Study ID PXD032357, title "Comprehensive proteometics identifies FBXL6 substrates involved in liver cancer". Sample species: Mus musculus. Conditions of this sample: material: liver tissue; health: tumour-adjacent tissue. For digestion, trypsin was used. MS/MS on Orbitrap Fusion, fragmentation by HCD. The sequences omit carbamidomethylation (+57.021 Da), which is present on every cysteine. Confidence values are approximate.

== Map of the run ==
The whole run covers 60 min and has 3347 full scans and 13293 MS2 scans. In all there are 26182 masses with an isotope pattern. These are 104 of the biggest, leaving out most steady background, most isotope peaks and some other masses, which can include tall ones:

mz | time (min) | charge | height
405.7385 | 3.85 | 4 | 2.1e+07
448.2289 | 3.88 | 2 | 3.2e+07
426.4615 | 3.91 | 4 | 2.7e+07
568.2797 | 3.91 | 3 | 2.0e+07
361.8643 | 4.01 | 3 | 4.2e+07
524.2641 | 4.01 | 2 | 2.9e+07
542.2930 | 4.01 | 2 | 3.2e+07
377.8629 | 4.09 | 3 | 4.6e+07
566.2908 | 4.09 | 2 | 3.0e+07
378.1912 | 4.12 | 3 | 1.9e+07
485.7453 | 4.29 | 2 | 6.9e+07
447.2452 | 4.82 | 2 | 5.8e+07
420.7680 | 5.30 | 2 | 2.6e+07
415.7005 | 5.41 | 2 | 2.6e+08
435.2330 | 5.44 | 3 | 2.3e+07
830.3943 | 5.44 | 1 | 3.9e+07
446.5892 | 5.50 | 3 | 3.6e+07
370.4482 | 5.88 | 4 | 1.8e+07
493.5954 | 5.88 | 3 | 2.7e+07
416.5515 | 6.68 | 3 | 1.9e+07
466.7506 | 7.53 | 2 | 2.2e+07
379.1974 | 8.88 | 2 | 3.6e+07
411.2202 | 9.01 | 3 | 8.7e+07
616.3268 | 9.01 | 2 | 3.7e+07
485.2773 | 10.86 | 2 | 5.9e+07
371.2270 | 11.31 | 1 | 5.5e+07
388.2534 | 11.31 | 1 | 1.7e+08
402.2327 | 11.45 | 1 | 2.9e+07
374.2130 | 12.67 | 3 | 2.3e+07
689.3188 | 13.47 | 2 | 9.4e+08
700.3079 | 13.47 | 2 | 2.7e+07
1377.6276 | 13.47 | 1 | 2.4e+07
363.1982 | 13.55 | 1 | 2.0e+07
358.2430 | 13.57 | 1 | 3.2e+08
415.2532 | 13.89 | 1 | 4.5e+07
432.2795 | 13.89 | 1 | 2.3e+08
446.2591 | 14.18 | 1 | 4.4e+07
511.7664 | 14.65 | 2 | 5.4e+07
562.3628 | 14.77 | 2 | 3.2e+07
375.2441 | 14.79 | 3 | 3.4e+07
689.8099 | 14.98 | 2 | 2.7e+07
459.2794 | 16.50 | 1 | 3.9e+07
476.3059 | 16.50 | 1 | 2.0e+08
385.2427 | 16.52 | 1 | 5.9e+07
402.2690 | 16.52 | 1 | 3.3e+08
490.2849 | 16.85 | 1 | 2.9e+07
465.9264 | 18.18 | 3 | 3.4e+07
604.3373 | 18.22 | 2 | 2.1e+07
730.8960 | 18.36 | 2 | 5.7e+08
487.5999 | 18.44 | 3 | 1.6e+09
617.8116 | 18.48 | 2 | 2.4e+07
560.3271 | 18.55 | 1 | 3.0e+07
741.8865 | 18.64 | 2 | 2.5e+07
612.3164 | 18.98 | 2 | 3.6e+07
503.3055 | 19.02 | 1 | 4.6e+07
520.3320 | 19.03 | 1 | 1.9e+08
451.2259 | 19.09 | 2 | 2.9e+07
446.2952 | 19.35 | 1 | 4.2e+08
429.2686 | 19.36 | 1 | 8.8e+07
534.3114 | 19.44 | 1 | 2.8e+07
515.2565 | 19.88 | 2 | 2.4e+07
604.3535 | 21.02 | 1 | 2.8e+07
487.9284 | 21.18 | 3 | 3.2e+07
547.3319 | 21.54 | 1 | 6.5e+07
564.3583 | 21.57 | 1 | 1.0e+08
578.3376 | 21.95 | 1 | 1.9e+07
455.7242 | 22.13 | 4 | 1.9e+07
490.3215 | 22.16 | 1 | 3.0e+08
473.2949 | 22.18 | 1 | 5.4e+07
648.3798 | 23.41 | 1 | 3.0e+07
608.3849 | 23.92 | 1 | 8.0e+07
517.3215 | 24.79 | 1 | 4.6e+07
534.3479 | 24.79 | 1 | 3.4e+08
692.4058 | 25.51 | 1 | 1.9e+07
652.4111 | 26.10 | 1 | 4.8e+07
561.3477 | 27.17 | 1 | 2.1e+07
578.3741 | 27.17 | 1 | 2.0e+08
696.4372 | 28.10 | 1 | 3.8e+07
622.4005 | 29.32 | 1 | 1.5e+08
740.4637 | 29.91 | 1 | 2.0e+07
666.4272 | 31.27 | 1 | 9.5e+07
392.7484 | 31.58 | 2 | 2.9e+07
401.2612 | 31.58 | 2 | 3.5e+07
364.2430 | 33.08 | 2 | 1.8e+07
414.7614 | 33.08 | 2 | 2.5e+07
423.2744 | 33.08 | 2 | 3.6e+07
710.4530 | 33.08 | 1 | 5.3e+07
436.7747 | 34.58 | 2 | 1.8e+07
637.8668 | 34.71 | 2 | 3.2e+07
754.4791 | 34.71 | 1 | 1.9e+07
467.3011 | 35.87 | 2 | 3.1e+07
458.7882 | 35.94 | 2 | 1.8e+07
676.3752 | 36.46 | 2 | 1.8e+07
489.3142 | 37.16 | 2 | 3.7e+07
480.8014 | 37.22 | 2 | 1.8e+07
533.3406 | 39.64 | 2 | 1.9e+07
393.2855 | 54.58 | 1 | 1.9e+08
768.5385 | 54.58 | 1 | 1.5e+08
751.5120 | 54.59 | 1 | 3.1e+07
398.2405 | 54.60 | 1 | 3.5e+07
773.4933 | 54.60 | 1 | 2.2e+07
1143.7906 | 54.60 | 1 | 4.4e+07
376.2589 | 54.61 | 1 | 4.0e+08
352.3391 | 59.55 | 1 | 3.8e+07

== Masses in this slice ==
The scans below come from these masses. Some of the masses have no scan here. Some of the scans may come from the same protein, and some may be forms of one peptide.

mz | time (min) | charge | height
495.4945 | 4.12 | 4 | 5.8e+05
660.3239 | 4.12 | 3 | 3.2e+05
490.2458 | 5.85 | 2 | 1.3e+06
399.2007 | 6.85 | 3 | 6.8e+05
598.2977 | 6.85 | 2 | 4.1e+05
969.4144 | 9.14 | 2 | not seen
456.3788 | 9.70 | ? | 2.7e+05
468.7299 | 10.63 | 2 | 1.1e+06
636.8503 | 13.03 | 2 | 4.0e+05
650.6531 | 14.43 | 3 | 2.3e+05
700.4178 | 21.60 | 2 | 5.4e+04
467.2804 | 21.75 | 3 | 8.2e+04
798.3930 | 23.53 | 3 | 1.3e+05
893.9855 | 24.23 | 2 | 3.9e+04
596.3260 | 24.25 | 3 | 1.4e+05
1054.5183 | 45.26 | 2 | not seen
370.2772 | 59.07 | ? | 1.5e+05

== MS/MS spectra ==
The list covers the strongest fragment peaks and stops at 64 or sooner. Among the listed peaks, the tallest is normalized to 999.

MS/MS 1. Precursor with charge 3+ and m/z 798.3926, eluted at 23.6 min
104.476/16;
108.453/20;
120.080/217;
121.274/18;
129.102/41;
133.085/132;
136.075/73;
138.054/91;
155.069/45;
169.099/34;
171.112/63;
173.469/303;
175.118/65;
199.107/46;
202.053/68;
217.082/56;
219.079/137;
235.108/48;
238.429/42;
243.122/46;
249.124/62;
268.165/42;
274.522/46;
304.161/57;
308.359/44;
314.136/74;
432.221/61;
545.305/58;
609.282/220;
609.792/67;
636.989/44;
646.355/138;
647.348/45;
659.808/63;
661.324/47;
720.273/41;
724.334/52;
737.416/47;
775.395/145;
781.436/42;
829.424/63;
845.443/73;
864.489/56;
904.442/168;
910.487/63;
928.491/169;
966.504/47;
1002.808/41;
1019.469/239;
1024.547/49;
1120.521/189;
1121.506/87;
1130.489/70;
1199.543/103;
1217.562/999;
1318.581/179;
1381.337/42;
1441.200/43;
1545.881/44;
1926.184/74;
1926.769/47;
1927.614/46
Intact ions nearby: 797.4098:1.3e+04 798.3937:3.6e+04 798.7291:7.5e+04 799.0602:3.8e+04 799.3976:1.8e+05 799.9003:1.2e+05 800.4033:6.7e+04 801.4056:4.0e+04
Peak identities: 175.118 y1; 304.161 y2; 432.221 y3; 545.305 y4; 646.355 y5; 775.395 y6; 904.442 y7; 1019.469 y8; 1120.521 y9; 1217.562 y10; 609.282 y10(2+); 659.808 y11(2+); 219.079 b2; 661.324 b5; 829.424 b7; 928.491 b8; 1199.543 y10-18; 724.334 y12-18(2+); 268.165 b3-64; 864.489 b8-64; 910.487 b8-18; 169.099 int(PA); 171.112 int(AV); 199.107 int(TP); 217.082 int(TD); 249.124 int(FT); 314.136 int(PTD); 120.080 F immonium
ID: AM(+15.99)IK(+114.04)SPAVFTPTDEETIQER
Certainty: 99%

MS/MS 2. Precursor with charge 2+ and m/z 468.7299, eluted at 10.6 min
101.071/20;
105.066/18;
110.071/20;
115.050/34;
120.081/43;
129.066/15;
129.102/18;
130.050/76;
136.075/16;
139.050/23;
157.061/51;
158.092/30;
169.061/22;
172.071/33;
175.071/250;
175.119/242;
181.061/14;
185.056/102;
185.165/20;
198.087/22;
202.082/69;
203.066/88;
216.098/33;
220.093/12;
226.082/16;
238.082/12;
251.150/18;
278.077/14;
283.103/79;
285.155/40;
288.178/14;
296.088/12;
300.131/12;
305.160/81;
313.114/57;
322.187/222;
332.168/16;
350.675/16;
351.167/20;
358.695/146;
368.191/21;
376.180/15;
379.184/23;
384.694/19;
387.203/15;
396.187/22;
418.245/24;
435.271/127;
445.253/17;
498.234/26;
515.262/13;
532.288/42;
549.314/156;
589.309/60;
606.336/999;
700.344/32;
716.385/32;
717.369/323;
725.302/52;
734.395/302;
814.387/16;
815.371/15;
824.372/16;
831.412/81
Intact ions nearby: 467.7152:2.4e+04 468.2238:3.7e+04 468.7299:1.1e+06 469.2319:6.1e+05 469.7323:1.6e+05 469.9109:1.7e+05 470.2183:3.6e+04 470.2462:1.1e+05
Peak identities: 175.119 y1; 322.187 y2; 435.271 y3; 549.314 y4; 606.336 y5; 734.395 y6; 203.066 b2; 158.092 y1-17; 305.160 y2-17; 418.245 y3-17; 532.288 y4-17; 589.309 y5-17; 717.369 y6-17; 185.056 b2-18; 313.114 b3-18; 175.071 a2; 172.071 int(GN); 198.087 int(SQ-18); 216.098 int(SQ); 285.155 int(GNL); 300.131 int(QGN); 101.071 Q immonium; 120.081 F immonium
ID: DSQGNLFR
Certainty: 99%

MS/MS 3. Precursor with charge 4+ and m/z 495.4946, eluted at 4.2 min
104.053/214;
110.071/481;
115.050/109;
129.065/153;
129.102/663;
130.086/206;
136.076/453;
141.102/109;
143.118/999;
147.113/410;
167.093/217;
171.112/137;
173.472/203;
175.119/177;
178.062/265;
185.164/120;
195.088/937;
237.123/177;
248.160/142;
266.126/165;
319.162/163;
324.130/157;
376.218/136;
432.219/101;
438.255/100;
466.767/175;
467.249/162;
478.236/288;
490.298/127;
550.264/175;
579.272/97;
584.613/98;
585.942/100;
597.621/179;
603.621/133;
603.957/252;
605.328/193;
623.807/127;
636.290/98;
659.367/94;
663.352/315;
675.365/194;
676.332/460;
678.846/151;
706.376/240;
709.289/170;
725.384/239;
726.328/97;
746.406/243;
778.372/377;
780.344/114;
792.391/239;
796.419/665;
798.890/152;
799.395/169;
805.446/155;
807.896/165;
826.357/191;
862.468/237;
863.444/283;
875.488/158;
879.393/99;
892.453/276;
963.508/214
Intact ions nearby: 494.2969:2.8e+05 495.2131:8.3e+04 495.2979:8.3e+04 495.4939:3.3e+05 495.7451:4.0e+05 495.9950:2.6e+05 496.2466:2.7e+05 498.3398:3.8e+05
Peak identities: 147.113 y1; 248.160 y2; 490.298 y3; 605.328 y4; 706.376 y5; 805.446 y6; 862.468 y7; 963.508 y8; 678.846 y13(2+); 807.896 y15(2+); 584.613 y16(3+); 603.621 y17(3+); 171.112 b2; 879.393 b10; 129.102 y1-18; 130.086 y1-17; 798.890 y15-18(2+); 143.118 a2; 324.130 int(GHE); 110.071 H immonium; 603.957 y17(3+) isotope; 799.395 y15-18(2+) isotope
ID: GIGHEEGGAAHTGVTDK(+114.04)TK
Certainty: 99%

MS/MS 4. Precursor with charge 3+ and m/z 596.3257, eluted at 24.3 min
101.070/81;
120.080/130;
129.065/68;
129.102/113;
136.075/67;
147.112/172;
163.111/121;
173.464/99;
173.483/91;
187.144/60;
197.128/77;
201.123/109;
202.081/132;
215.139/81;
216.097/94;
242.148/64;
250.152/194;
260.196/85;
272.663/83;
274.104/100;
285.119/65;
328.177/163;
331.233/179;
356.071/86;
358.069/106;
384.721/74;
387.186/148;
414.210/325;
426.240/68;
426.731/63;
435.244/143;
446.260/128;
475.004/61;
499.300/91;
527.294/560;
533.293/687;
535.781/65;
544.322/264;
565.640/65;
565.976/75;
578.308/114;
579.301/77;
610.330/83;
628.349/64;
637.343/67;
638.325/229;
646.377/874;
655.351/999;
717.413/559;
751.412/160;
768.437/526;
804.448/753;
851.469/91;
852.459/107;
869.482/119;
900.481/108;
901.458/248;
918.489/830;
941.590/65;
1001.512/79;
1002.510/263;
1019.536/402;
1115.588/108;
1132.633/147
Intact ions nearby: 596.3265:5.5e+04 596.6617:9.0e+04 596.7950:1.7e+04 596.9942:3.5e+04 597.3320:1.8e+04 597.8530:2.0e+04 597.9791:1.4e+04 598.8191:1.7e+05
Peak identities: 147.112 y1; 260.196 y2; 331.233 y3; 446.260 y4; 533.293 y5; 646.377 y6; 717.413 y7; 804.448 y8; 918.489 y9; 1019.536 y10; 414.210 b3; 527.294 b4; 655.351 b5; 328.177 b5(2+); 768.437 b6; 384.721 b6(2+); 869.482 b7; 435.244 b7(2+); 535.781 b9(2+); 129.102 y1-18; 900.481 y9-18; 901.458 y9-17; 1002.510 y10-17; 1115.588 y11-17; 637.343 b5-18; 638.325 b5-17; 751.412 b6-17; 851.469 b7-18; 852.459 b7-17; 426.240 b7-18(2+); 426.731 b7-17(2+); 499.300 a4; 187.144 int(LT-28); 197.128 int(LT-18); 201.123 int(IS); 202.081 int(NS); 215.139 int(LT); 216.097 int(TN); 242.148 int(IQ); 274.104 int(SDA); 387.186 int(AISD); 101.070 Q immonium
ID: K(+114.04)GNIQLTNSAISDALK
Certainty: 99%

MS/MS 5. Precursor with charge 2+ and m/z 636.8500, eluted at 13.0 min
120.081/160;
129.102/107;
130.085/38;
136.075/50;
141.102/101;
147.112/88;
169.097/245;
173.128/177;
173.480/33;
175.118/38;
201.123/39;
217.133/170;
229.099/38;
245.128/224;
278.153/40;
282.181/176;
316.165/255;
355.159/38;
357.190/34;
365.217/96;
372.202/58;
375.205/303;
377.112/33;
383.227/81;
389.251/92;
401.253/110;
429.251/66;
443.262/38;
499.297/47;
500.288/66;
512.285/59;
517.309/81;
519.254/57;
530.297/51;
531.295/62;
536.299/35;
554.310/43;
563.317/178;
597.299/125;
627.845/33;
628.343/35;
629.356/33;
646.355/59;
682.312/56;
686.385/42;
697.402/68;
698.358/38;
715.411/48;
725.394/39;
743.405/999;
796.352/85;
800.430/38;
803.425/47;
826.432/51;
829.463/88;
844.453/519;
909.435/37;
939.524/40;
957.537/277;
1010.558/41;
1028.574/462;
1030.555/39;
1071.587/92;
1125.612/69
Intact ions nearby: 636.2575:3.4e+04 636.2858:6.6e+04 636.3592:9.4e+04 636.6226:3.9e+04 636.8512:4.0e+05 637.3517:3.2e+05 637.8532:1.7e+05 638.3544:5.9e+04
Peak identities: 147.112 y1; 389.251 y2; 517.309 y3; 646.355 y4; 743.405 y5; 372.202 y5(2+); 844.453 y6; 957.537 y7; 1028.574 y8; 563.317 y9(2+); 245.128 b2; 316.165 b3; 429.251 b4; 530.297 b5; 129.102 y1-18; 130.085 y1-17; 499.297 y3-18; 725.394 y5-18; 939.524 y7-18; 1010.558 y8-18; 554.310 y9-18(2+); 512.285 b5-18; 217.133 a2; 401.253 a4; 627.845 precursor-18(2+); 628.343 precursor-17(2+); 141.102 int(PA-28); 169.097 int(PA); 282.181 int(PAL); 355.159 int(PEQ); 383.227 int(PALT); 597.299 int(PEQK(+114.04)); 120.081 F immonium
ID: FPALTPEQK(+114.04)K
Certainty: 99%

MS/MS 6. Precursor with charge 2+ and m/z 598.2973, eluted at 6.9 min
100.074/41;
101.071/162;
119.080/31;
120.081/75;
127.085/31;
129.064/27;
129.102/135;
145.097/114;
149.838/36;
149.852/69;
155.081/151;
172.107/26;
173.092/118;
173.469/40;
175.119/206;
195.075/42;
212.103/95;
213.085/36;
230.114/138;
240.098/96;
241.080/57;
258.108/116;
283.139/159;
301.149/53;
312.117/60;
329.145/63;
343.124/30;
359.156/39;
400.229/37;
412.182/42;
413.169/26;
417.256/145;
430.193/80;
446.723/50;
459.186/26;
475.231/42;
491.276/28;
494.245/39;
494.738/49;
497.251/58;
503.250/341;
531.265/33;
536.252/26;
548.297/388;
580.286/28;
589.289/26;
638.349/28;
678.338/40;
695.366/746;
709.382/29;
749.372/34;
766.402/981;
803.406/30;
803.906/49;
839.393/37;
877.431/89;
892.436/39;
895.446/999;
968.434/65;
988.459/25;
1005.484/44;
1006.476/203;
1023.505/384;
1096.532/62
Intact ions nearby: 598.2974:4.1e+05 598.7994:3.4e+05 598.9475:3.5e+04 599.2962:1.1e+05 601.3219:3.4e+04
Peak identities: 175.119 y1; 417.256 y2; 548.297 y3; 695.366 y4; 766.402 y5; 895.446 y6; 1023.505 y7; 173.092 b2; 301.149 b3; 430.193 b4; 400.229 y2-17; 531.265 y3-17; 678.338 y4-17; 749.372 y5-17; 877.431 y6-18; 1005.484 y7-18; 1006.476 y7-17; 503.250 y7-18(2+); 155.081 b2-18; 283.139 b3-18; 412.182 b4-18; 413.169 b4-17; 145.097 a2; 589.289 precursor-18(2+); 212.103 int(TQ-18); 230.114 int(TQ); 240.098 int(QE-18); 258.108 int(QE); 329.145 int(QEA); 359.156 int(TQE); 101.071 Q immonium; 120.081 F immonium
ID: ATQEAFMK(+114.04)R
Certainty: 99%

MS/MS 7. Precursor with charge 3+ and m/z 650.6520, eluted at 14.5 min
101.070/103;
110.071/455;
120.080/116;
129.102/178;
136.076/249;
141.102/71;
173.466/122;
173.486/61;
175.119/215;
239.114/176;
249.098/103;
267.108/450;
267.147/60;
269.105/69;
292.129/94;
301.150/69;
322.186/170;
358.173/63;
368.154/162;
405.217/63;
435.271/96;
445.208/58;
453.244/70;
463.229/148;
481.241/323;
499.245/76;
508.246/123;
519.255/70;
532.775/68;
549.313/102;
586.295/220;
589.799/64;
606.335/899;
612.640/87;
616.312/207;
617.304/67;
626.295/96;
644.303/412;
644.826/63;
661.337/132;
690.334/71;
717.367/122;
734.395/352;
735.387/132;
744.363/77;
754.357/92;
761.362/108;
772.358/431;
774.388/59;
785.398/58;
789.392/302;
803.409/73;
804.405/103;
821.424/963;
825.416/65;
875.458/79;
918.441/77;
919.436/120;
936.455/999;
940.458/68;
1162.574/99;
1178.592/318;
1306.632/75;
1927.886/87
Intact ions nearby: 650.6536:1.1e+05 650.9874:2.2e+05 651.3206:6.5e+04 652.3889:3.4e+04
Compared with scan 2, this peptide measures about 1013.49 Da heavier. The peaks in common include scan 2's y1, y2, y3, y4, y5 and y6.
Peak identities: 175.119 y1; 322.186 y2; 435.271 y3; 549.313 y4; 606.335 y5; 734.395 y6; 821.424 y7; 936.455 y8; 1178.592 y9; 589.799 y9(2+); 267.108 b2; 368.154 b3; 481.241 b4; 644.303 b5; 772.358 b6; 717.367 y6-17; 803.409 y7-18; 804.405 y7-17; 918.441 y8-18; 644.826 y10-18(2+); 249.098 b2-18; 463.229 b4-18; 626.295 b5-18; 754.357 b6-18; 499.245 b7-17(2+); 239.114 a2; 453.244 a4; 616.312 a5; 744.363 a6; 292.129 int(YQ); 358.173 int(K(+114.04)D); 101.070 Q immonium; 110.071 H immonium; 120.080 F immonium; 136.076 Y immonium
ID: HETLYQK(+114.04)DSQGNLFR
Certainty: 99%

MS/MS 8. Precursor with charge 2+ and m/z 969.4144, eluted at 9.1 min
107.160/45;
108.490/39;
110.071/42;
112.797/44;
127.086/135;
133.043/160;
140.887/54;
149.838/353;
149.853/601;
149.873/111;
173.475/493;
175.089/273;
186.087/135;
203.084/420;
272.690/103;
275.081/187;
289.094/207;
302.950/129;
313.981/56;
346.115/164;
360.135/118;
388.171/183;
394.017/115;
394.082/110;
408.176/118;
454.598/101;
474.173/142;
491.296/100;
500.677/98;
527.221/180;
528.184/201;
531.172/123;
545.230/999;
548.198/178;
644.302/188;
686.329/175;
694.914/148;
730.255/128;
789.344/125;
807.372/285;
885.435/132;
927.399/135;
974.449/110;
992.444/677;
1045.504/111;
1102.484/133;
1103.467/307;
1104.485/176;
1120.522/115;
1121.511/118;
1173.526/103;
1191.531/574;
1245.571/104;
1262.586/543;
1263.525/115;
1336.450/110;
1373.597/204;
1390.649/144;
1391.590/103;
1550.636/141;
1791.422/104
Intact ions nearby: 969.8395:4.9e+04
Peak identities: 408.176 y5; 545.230 y6; 644.302 y7; 807.372 y8; 992.444 y10; 1120.522 y11; 1191.531 y12; 1262.586 y13; 1390.649 y14; 1550.636 y15; 203.084 b2; 388.171 b4; 548.198 b5; 527.221 y6-18; 789.344 y8-18; 974.449 y10-18; 1102.484 y11-18; 1103.467 y11-17; 1173.526 y12-18; 1245.571 y13-17; 1373.597 y14-17; 531.172 b5-17; 730.255 b7-17; 175.089 a2; 186.087 int(AN); 275.081 int(NC); 360.135 int(CQA); 110.071 H immonium; 133.043 C(cam) immonium
ID: AMANCQAAQGQYVHTGSSG
Certainty: 99%

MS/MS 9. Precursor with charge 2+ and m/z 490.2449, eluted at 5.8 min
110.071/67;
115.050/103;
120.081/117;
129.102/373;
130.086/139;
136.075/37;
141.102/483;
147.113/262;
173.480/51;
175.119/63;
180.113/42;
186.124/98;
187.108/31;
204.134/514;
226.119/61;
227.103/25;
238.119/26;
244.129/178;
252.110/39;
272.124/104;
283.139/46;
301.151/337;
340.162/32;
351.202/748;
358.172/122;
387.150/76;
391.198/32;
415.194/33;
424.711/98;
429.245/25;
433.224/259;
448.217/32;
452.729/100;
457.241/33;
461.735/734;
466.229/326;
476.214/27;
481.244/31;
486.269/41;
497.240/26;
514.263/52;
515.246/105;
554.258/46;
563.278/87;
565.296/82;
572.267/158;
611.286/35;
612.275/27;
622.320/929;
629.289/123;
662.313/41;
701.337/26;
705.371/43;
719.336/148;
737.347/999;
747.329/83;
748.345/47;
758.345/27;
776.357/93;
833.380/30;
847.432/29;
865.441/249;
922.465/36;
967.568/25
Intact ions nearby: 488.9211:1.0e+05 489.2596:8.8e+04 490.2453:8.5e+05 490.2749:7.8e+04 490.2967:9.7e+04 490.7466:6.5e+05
Peak identities: 147.113 y1; 204.134 y2; 351.202 y3; 466.229 y4; 565.296 y5; 622.320 y6; 737.347 y7; 358.172 b2; 415.194 b3; 514.263 b4; 629.289 b5; 776.357 b6; 833.380 b7; 129.102 y1-18; 130.086 y1-17; 186.124 y2-18; 187.108 y2-17; 448.217 y4-18; 719.336 y7-18; 340.162 b2-18; 497.240 b4-17; 758.345 b6-18; 486.269 a4; 481.244 precursor-18(2+); 272.124 int(DGV); 387.150 int(DGVD); 120.081 F immonium
ID: K(+114.04)DGVDFGK
Certainty: 99%

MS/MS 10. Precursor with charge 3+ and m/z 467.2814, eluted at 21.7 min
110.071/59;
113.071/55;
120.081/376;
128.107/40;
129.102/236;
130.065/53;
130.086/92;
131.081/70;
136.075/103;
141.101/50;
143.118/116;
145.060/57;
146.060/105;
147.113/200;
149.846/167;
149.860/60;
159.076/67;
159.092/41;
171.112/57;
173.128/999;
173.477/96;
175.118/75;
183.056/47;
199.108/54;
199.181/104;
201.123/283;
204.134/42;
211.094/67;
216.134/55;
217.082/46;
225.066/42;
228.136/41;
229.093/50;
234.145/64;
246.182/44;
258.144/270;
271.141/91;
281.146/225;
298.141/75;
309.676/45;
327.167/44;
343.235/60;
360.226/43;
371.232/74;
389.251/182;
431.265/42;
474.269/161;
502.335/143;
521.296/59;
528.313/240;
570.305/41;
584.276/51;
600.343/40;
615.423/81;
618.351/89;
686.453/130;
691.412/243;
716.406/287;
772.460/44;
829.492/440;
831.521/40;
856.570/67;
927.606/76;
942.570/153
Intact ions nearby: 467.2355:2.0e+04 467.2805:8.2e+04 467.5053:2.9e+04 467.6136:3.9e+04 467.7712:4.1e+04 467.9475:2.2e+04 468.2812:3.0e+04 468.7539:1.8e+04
Peak identities: 147.113 y1; 246.182 y2; 360.226 y3; 474.269 y4; 716.406 y5; 829.492 y6; 942.570 y7; 201.123 b2; 129.102 y1-18; 130.086 y1-17; 327.167 b4-18; 618.351 b11-18(2+); 173.128 a2; 258.144 int(LSG); 371.232 int(LSGL); 570.305 int(K(+114.04)NNV)
ID: SLSGLILK(+114.04)NNVK
Certainty: 99%

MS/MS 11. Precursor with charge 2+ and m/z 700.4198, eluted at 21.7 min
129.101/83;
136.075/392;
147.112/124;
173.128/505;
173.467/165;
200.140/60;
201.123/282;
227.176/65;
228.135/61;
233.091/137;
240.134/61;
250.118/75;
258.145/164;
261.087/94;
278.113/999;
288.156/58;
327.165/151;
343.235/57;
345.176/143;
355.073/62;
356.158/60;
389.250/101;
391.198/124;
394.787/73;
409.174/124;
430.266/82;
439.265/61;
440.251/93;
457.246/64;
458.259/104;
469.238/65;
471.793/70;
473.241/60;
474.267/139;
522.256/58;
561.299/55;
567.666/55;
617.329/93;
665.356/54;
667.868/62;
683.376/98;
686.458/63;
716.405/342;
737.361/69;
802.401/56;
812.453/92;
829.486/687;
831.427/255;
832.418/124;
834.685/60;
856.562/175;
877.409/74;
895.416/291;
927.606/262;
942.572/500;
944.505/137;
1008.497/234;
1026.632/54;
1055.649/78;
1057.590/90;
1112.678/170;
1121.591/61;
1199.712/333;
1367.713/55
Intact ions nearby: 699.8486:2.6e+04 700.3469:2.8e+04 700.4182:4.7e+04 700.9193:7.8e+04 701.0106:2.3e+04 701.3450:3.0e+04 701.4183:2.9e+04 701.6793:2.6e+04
The same neutral mass as scan 10, at another charge and at about the same time. Recurring here: scan 10's b2, y1, y4, y5, y6 and y7.
Peak identities: 147.112 y1; 474.267 y4; 716.405 y5; 829.486 y6; 942.572 y7; 471.793 y7(2+); 1055.649 y8; 1112.678 y9; 1199.712 y10; 201.123 b2; 288.156 b3; 345.176 b4; 458.259 b5; 129.101 y1-18; 327.165 b4-18; 440.251 b5-18; 173.128 a2; 430.266 a5; 227.176 int(LI); 240.134 int(LSG-18); 258.145 int(LSG)
ID: SLSGLILK(+114.04)NNVK
Certainty: 99%
Likely also present: YNILGTNTIM(+15.99)DK (2+), giving 278.113 b2; 391.198 b3; 409.174 y3; 522.256 y4; 561.299 b5; 895.416 y8; 1008.497 y9; 1121.591 y10

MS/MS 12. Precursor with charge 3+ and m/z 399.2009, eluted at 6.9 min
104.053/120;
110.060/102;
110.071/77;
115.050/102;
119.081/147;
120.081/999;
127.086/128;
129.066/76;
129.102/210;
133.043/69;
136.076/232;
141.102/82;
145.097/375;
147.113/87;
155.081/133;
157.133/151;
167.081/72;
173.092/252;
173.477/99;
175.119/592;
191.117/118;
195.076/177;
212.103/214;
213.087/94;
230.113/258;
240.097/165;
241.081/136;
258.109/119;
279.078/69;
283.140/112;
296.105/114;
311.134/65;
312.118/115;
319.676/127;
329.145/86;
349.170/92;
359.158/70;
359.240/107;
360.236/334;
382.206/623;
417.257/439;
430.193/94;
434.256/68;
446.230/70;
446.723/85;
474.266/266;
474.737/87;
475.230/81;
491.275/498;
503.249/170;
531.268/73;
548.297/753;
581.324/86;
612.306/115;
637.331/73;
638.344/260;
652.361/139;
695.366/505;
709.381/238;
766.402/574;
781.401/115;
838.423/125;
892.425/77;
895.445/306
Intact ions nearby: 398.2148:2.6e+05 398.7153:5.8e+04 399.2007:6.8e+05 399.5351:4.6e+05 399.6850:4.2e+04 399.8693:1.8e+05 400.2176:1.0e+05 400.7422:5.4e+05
Same neutral mass as scan 6, at another charge and at about the same time. Shared peaks include that scan's b2, b4, y1, y2, y3, y4, y5 and y6.
Peak identities: 175.119 y1; 417.257 y2; 548.297 y3; 695.366 y4; 766.402 y5; 895.445 y6; 173.092 b2; 430.193 b4; 531.268 y3-17; 503.249 y7-18(2+); 155.081 b2-18; 283.140 b3-18; 145.097 a2; 212.103 int(TQ-18); 230.113 int(TQ); 240.097 int(QE-18); 258.109 int(QE); 311.134 int(QEA-18); 329.145 int(QEA); 359.158 int(TQE); 104.053 M immonium; 120.081 F immonium
ID: ATQEAFMK(+114.04)R
Certainty: 99%

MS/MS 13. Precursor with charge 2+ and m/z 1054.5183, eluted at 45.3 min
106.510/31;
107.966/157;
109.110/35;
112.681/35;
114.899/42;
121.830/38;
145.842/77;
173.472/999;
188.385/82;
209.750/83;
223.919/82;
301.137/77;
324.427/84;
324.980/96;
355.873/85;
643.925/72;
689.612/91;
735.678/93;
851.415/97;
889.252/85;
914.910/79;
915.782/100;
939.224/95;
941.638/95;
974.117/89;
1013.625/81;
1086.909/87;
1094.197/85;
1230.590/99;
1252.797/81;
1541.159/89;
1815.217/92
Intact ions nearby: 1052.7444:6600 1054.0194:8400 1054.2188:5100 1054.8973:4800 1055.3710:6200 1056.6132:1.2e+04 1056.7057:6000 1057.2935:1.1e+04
Peak identities: none
ID: not identified

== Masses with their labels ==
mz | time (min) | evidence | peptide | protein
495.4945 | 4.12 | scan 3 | GIGHEEGGAAHTGVTDK(+114.04)TK | a variant or close relative of Iigp1
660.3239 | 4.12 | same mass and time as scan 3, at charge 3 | GIGHEEGGAAHTGVTDK(+114.04)TK | a variant or close relative of Iigp1
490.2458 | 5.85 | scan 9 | K(+114.04)DGVDFGK | Aldob
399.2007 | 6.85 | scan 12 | ATQEAFMK(+114.04)R | Aldob
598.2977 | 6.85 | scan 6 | ATQEAFMK(+114.04)R | Aldob
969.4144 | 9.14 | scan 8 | AMANCQAAQGQYVHTGSSG | Aldob
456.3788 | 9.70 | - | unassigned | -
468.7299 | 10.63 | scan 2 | DSQGNLFR | Aldob
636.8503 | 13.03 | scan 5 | FPALTPEQK(+114.04)K | Aldob
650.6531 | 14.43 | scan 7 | HETLYQK(+114.04)DSQGNLFR | Aldob
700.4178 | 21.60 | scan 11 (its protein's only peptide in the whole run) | SLSGLILK(+114.04)NNVK | Tnpo1 (or a close relative) (rests on one peptide)
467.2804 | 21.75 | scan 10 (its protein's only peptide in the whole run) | SLSGLILK(+114.04)NNVK | Tnpo1 (or a close relative) (rests on one peptide)
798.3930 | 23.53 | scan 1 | AM(+15.99)IK(+114.04)SPAVFTPTDEETIQER | a variant or close relative of Iigp1
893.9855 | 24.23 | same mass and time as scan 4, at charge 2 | K(+114.04)GNIQLTNSAISDALK | Iigp1
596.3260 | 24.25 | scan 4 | K(+114.04)GNIQLTNSAISDALK | Iigp1
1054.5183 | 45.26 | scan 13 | unassigned | -
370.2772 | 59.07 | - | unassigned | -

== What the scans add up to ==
- Scans 1, 3 and 4: 3 peptides of Interferon-inducible GTPase 1 (Iigp1, Q9QZ85) or of its close relatives.
- Scans 2, 5, 6, 7, 8, 9 and 12: 6 peptides of Fructose-bisphosphate aldolase B (Aldob, Q91Y97). These scans cover residues 5-14, 81-95, 140-147 and 323-350 of its 364 residues.